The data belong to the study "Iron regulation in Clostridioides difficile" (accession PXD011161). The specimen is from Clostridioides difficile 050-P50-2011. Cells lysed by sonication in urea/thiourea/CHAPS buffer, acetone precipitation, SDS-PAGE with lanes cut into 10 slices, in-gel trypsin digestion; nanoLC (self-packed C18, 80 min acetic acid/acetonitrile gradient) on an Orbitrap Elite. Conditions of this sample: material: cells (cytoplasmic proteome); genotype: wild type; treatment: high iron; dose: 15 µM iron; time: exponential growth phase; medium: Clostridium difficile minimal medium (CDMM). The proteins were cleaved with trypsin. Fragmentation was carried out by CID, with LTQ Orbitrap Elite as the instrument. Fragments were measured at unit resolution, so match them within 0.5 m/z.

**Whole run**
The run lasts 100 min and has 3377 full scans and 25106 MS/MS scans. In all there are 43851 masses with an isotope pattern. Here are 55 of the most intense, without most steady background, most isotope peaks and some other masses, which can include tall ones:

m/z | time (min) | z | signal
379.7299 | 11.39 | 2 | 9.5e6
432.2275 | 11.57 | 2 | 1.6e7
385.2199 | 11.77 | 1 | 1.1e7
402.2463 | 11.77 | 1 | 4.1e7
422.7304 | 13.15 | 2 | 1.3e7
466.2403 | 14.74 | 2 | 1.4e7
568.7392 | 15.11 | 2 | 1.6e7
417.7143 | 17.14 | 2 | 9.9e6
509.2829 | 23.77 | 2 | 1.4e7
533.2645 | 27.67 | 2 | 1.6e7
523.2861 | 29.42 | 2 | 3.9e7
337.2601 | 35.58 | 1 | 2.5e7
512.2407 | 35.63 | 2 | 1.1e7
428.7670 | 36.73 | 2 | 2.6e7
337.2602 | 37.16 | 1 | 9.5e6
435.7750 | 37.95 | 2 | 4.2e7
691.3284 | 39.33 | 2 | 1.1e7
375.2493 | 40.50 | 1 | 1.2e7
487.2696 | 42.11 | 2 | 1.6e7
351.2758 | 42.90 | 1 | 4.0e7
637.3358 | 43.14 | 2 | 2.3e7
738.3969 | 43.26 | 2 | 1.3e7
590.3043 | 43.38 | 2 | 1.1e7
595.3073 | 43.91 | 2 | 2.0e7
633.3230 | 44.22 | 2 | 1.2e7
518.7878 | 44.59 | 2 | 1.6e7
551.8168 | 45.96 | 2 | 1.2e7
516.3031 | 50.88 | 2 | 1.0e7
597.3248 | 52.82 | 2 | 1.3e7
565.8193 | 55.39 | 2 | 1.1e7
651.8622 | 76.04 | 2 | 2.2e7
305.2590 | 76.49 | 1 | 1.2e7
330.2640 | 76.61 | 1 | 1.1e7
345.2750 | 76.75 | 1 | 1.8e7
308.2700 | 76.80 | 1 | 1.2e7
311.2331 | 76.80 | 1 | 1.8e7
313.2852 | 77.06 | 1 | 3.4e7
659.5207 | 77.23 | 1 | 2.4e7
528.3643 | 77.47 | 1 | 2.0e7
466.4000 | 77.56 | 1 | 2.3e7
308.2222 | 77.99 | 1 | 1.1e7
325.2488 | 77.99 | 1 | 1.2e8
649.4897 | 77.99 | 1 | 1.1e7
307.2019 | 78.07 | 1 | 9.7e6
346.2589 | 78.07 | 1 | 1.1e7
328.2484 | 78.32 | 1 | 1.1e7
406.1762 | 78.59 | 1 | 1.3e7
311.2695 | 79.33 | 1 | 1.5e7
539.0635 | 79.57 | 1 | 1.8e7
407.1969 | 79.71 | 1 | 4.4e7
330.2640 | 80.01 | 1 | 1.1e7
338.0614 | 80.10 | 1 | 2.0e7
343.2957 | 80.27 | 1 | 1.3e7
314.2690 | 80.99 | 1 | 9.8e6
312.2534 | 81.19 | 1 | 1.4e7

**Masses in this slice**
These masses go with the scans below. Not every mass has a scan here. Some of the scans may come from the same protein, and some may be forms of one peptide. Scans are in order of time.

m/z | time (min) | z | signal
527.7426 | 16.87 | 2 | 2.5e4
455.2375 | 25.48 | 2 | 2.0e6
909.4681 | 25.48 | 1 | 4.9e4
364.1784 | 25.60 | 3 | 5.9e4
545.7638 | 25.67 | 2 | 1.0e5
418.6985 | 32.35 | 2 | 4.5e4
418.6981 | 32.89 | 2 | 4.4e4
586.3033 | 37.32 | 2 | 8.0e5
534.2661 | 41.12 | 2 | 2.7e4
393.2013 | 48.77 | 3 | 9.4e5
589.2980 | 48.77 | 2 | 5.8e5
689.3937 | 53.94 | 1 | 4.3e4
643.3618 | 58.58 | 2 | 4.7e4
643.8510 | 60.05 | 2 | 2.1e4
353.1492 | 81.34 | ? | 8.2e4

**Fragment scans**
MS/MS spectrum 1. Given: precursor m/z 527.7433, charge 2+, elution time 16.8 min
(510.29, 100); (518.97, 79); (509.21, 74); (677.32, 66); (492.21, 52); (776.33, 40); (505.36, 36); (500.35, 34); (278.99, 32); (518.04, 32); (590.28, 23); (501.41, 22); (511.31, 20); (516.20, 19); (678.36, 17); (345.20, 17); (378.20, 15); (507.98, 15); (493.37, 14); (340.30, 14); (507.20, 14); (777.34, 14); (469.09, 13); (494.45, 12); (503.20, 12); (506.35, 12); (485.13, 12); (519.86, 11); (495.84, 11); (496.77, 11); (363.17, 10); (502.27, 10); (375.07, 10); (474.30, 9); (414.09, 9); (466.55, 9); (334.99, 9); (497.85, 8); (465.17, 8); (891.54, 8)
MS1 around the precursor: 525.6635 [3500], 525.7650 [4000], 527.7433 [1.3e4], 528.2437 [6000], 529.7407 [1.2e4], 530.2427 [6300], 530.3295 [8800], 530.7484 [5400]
Assignments:
| m/z | ion |
|---|---|
| 375.07 | y3 |
| 503.20 | y4 |
| 590.28 | y5 |
| 677.32 | y6 |
| 776.33 | y7 |
| 278.99 | b2 |
| 378.20 | b3 |
| 465.17 | b4 |
| 518.97 | p-H2O^2 |
| 678.36 | y6 isotope |
| 777.34 | y7 isotope |
Rank 1: YDVSSQNNK - 0.99

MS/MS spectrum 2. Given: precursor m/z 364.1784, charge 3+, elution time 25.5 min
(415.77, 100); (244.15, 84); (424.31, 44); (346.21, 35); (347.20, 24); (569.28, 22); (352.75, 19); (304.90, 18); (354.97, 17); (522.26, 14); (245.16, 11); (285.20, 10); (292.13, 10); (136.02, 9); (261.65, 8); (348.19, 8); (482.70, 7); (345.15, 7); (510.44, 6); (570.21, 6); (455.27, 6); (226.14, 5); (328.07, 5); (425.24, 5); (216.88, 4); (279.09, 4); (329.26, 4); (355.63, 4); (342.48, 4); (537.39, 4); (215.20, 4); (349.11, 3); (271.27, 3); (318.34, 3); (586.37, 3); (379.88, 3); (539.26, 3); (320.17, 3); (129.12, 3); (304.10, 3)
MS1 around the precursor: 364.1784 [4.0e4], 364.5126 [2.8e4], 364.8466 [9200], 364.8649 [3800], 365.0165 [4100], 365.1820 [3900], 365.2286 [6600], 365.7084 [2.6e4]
Assignments:
| m/z | ion |
|---|---|
| 244.15 | y2 |
| 522.26 | y4 |
| 261.65 | y4^2 |
| 292.13 | b2 |
| 455.27 | b3 |
| 569.28 | b4 |
| 285.20 | b4^2 |
| 424.31 | b6^2 |
| 129.12 | y1-H2O |
| 226.14 | y2-H2O |
| 136.02 | Imm-Y |
| 570.21 | b4 isotope |
Rank 1: KYYNYDPK - 0.90

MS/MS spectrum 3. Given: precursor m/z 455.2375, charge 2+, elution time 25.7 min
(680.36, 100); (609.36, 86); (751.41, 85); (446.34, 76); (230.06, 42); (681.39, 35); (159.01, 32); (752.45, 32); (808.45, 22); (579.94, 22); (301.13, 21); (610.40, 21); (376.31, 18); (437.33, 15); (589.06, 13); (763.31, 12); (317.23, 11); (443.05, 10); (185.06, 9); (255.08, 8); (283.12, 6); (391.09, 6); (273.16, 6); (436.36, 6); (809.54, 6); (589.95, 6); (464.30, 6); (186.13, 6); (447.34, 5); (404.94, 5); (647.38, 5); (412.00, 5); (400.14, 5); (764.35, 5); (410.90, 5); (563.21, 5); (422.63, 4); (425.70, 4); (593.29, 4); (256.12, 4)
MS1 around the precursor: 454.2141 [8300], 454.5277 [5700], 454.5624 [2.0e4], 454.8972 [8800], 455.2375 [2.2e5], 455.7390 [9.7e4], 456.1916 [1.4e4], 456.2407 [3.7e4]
Assignments:
| m/z | ion |
|---|---|
| 317.23 | y3 |
| 609.36 | y5 |
| 680.36 | y6 |
| 751.41 | y7 |
| 376.31 | y7^2 |
| 808.45 | y8 |
| 404.94 | y8^2 |
| 159.01 | b2 |
| 230.06 | b3 |
| 301.13 | b4 |
| 464.30 | b5 |
| 593.29 | b6 |
| 763.31 | b8 |
| 283.12 | b4-H2O |
| 273.16 | a4 |
| 610.40 | y5 isotope |
| 681.39 | y6 isotope |
| 752.45 | y7 isotope |
| 764.35 | b8 isotope |
| 809.54 | y8 isotope |
Rank 1: TGAAYEGIK - 0.99

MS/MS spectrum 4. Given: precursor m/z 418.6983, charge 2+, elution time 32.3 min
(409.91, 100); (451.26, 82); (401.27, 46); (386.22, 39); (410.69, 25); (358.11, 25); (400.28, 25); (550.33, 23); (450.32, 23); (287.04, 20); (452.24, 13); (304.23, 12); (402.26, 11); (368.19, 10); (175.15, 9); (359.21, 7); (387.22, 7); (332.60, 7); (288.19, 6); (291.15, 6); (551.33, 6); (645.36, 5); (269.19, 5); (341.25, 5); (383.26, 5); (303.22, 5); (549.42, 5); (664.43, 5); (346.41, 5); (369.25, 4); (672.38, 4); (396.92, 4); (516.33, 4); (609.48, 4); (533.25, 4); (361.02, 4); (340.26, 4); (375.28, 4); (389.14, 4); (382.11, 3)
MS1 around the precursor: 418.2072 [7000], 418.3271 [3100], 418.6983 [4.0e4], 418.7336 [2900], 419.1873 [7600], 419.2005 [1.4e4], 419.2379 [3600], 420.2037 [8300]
Assignments:
| m/z | ion |
|---|---|
| 175.15 | y1 |
| 304.23 | y2 |
| 451.26 | y3 |
| 550.33 | y4 |
| 664.43 | y5 |
| 287.04 | b3 |
| 386.22 | b4 |
| 533.25 | b5 |
| 269.19 | b3-H2O |
| 368.19 | b4-H2O |
| 516.33 | b5-NH3 |
| 645.36 | b6-NH3 |
| 409.91 | p-H2O^2 |
| 387.22 | b4 isotope |
| 452.24 | y3 isotope |
| 551.33 | y4 isotope |
Rank 1: DGNVFQ[Deamidated]R - 0.98

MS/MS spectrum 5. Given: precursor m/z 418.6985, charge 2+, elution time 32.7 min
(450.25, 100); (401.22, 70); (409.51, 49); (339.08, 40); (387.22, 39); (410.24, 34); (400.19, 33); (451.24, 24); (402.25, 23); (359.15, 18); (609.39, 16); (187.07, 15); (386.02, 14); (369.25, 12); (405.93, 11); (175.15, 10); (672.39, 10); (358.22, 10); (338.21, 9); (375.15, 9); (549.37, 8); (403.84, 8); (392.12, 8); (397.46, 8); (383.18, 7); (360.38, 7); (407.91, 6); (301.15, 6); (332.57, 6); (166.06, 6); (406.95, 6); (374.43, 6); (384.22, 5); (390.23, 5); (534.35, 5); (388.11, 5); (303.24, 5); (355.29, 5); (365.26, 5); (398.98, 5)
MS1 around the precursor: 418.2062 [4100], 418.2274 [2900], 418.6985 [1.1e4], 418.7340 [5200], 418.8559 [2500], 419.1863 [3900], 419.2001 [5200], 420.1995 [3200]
Assignments:
| m/z | ion |
|---|---|
| 175.15 | y1 |
| 303.24 | y2 |
| 450.25 | y3 |
| 549.37 | y4 |
| 387.22 | b4 |
| 534.35 | b5 |
| 369.25 | b4-H2O |
| 359.15 | a4 |
| 409.51 | p-H2O^2 |
| 388.11 | b4 isotope |
| 451.24 | y3 isotope |
Rank 1: DGN[Deamidated]VFQR - 0.90

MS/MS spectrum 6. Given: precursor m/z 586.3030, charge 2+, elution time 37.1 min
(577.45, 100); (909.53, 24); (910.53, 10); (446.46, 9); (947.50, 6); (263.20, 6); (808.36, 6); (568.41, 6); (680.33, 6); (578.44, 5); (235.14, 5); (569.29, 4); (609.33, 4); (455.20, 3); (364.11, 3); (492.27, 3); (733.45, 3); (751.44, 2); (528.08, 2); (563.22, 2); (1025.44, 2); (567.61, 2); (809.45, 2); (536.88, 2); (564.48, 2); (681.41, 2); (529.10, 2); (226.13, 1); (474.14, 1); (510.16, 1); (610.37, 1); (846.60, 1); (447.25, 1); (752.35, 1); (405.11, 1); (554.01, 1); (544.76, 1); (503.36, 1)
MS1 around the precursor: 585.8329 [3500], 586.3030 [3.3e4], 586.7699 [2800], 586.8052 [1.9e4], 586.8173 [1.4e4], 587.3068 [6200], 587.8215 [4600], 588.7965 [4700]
Compared with scan 3, this peptide measures about 262.13 Da heavier. Recurring here: that scan's y5, y6, y7 and y8. Moved by the same mass: scan 3's b3 to 492.27 (b5 here), b4 to 563.22 (b6 here), b8 to 1025.44 (b10 here).
Assignments:
| m/z | ion |
|---|---|
| 609.33 | y5 |
| 680.33 | y6 |
| 751.44 | y7 |
| 808.36 | y8 |
| 909.53 | y9 |
| 455.20 | y9^2 |
| 263.20 | b2 |
| 364.11 | b3 |
| 492.27 | b5 |
| 563.22 | b6 |
| 1025.44 | b10 |
| 733.45 | y7-H2O |
| 235.14 | a2 |
| 446.46 | y4 or y9-H2O^2 |
| 577.45 | p-H2O^2 |
| 610.37 | y5 isotope |
| 681.41 | y6 isotope |
| 752.35 | y7 isotope |
| 809.45 | y8 isotope |
| 910.53 | y9 isotope |
Rank 1: VYTGAAYEGIK - 0.99

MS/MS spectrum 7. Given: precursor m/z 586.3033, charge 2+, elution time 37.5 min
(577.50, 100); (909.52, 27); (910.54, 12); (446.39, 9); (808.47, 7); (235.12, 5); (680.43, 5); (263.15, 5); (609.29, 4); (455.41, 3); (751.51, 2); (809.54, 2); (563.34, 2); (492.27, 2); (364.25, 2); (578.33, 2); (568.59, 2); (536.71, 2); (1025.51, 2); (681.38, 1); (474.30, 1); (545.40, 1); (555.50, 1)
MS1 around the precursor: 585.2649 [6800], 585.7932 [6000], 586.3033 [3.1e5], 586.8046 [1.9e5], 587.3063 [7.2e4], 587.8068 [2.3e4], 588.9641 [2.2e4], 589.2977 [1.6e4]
Same precursor as scan 6 and at about the same time. The peaks in common include scan 6's b6, b10, y5, y6, y7, y8, y9 and y9^2.
Assignments:
| m/z | ion |
|---|---|
| 446.39 | y4 |
| 609.29 | y5 |
| 680.43 | y6 |
| 751.51 | y7 |
| 808.47 | y8 |
| 909.52 | y9 |
| 455.41 | y9^2 |
| 263.15 | b2 |
| 364.25 | b3 |
| 492.27 | b5 |
| 563.34 | b6 |
| 1025.51 | b10 |
| 474.30 | b5-H2O |
| 235.12 | a2 |
| 577.50 | p-H2O^2 |
| 681.38 | y6 isotope |
| 809.54 | y8 isotope |
| 910.54 | y9 isotope |
Rank 1: VYTGAAYEGIK - 0.99

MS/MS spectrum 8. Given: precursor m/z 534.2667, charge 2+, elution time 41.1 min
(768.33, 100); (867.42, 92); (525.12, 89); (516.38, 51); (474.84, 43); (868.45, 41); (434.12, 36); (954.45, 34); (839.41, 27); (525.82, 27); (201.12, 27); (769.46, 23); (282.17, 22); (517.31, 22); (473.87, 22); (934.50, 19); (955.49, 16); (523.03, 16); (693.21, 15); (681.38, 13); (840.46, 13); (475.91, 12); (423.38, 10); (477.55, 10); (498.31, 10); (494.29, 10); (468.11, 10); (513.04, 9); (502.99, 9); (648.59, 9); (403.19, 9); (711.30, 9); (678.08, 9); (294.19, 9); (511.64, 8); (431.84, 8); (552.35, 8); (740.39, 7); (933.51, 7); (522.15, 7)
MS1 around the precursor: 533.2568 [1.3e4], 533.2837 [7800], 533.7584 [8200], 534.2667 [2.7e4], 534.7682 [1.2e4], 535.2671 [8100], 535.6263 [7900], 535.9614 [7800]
Assignments:
| m/z | ion |
|---|---|
| 294.19 | y2 |
| 423.38 | y3 |
| 552.35 | y4 |
| 681.38 | y5 |
| 768.33 | y6 |
| 867.42 | y7 |
| 434.12 | y7^2 |
| 954.45 | y8 |
| 201.12 | b2 |
| 516.38 | b5 |
| 282.17 | b3-H2O |
| 498.31 | b5-H2O |
| 525.12 | p-H2O^2 |
| 517.31 | b5 isotope |
| 769.46 | y6 isotope |
| 868.45 | y7 isotope |
| 955.49 | y8 isotope |
Rank 1: ISVSEEEFK - 0.99

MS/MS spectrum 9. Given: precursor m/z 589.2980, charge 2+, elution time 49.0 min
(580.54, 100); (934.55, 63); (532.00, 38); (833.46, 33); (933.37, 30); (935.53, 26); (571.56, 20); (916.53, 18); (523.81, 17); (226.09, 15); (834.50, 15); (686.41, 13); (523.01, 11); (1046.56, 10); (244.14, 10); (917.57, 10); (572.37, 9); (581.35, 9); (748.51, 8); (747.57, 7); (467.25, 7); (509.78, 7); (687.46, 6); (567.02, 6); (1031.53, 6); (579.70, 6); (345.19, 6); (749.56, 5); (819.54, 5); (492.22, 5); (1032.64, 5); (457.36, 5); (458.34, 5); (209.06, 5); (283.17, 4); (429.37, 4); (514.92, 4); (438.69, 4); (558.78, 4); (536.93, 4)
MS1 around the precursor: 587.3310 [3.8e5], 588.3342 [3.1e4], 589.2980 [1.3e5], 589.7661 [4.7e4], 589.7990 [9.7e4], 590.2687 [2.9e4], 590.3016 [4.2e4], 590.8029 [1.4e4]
Assignments:
| m/z | ion |
|---|---|
| 457.36 | y3 |
| 686.41 | y5 |
| 833.46 | y6 |
| 934.55 | y7 |
| 532.00 | y8^2 |
| 244.14 | b2 |
| 345.19 | b3 |
| 492.22 | b4 |
| 1031.53 | b8 |
| 916.53 | y7-H2O |
| 523.01 | y8-H2O^2 |
| 226.09 | b2-H2O |
| 580.54 | p-H2O^2 |
| 687.46 | y5 isotope |
| 834.50 | y6 isotope |
| 917.57 | y7-H2O isotope |
| 935.53 | y7 isotope |
Rank 1: DKTFTQYFK - 0.99

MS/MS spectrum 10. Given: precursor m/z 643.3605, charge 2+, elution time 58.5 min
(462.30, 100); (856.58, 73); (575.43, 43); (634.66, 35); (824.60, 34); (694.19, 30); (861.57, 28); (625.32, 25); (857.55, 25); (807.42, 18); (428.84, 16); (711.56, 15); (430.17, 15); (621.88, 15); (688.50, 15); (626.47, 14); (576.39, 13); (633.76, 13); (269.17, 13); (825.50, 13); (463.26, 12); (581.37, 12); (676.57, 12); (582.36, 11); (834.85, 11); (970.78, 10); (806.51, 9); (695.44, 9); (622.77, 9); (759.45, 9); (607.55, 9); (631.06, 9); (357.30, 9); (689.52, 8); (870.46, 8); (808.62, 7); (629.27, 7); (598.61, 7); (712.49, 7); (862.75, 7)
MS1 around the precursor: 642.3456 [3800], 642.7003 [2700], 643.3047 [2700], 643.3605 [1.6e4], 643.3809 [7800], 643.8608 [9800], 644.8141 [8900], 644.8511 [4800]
Assignments:
| m/z | ion |
|---|---|
| 462.30 | y4 |
| 575.43 | y5 |
| 688.50 | y6 |
| 759.45 | y7 |
| 856.58 | y8 |
| 428.84 | y8^2 |
| 430.17 | b4 |
| 711.56 | b7 |
| 824.60 | b8 |
| 581.37 | b6-NH3 |
| 806.51 | b8-H2O |
| 807.42 | b8-NH3 |
| 634.66 | p-H2O^2 |
| 463.26 | y4 isotope |
| 576.39 | y5 isotope |
| 689.52 | y6 isotope |
| 712.49 | b7 isotope |
| 808.62 | b8-NH3 isotope |
| 825.50 | b8 isotope |
| 857.55 | y8 isotope |
Rank 1: LSDNPAIIPFAK - 0.99

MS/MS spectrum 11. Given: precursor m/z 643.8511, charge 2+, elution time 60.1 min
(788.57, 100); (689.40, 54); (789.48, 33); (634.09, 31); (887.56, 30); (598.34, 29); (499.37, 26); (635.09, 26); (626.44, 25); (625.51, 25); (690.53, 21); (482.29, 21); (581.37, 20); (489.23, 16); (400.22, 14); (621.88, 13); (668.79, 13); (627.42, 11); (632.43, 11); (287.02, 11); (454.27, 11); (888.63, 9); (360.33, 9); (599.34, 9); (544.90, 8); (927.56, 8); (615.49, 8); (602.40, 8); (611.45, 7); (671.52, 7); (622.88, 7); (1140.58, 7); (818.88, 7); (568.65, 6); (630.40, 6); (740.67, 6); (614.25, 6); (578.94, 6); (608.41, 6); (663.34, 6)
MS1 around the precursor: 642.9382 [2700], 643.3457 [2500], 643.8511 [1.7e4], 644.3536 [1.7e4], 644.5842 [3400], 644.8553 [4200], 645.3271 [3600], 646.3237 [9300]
Assignments:
| m/z | ion |
|---|---|
| 360.33 | y3 |
| 489.23 | y4 |
| 602.40 | y5 |
| 689.40 | y6 |
| 788.57 | y7 |
| 887.56 | y8 |
| 287.02 | b3 |
| 400.22 | b4 |
| 499.37 | b5 |
| 598.34 | b6 |
| 927.56 | b9 |
| 1140.58 | b11 |
| 671.52 | y6-H2O |
| 482.29 | b5-NH3 |
| 581.37 | b6-NH3 |
| 599.34 | b6 isotope |
| 690.53 | y6 isotope |
| 789.48 | y7 isotope |
| 888.63 | y8 isotope |
Rank 1: DGNLVVSLENVK - 0.99

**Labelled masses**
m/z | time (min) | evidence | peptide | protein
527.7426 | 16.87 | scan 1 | YDVSSQNNK | DUF2140 domain-containing protein (A0A9P3WTL4)
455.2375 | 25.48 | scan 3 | TGAAYEGIK | Membrane protein (A0A2S1QI08)
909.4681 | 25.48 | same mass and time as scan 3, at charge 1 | TGAAYEGIK | Membrane protein (A0A2S1QI08)
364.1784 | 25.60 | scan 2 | KYYNYDPK | Membrane protein (A0A2S1QI08)
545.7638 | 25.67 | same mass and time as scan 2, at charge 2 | KYYNYDPK | Membrane protein (A0A2S1QI08)
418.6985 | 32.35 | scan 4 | DGNVFQ[Deamidated]R | Membrane protein (A0A2S1QI08)
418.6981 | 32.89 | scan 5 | DGN[Deamidated]VFQR | Membrane protein (A0A2S1QI08)
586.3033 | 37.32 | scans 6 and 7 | VYTGAAYEGIK | Membrane protein (A0A2S1QI08)
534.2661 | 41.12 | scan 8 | ISVSEEEFK | DUF2140 domain-containing protein (A0A9P3WTL4)
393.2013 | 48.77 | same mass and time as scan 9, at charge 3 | DKTFTQYFK | Membrane protein (A0A2S1QI08)
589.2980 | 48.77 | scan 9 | DKTFTQYFK | Membrane protein (A0A2S1QI08)
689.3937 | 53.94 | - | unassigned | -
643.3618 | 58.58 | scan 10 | LSDNPAIIPFAK | Membrane protein (A0A2S1QI08)
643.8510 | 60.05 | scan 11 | DGNLVVSLENVK | DUF2140 domain-containing protein (A0A9P3WTL4)
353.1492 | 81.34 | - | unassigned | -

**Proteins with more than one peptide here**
- Scans 1, 8 and 11: 3 peptides of DUF2140 domain-containing protein (KRQ00_000205, A0A9P3WTL4). These scans cover residues 32-40, 69-77 and 130-141 of its 237 residues.
- Scans 2, 3, 4, 5, 6, 7, 9 and 10: 6 peptides of Membrane protein (KRM00_003069, A0A2S1QI08). These scans cover residues 109-129, 188-195, 217-223 and 270-280 of its 392 residues.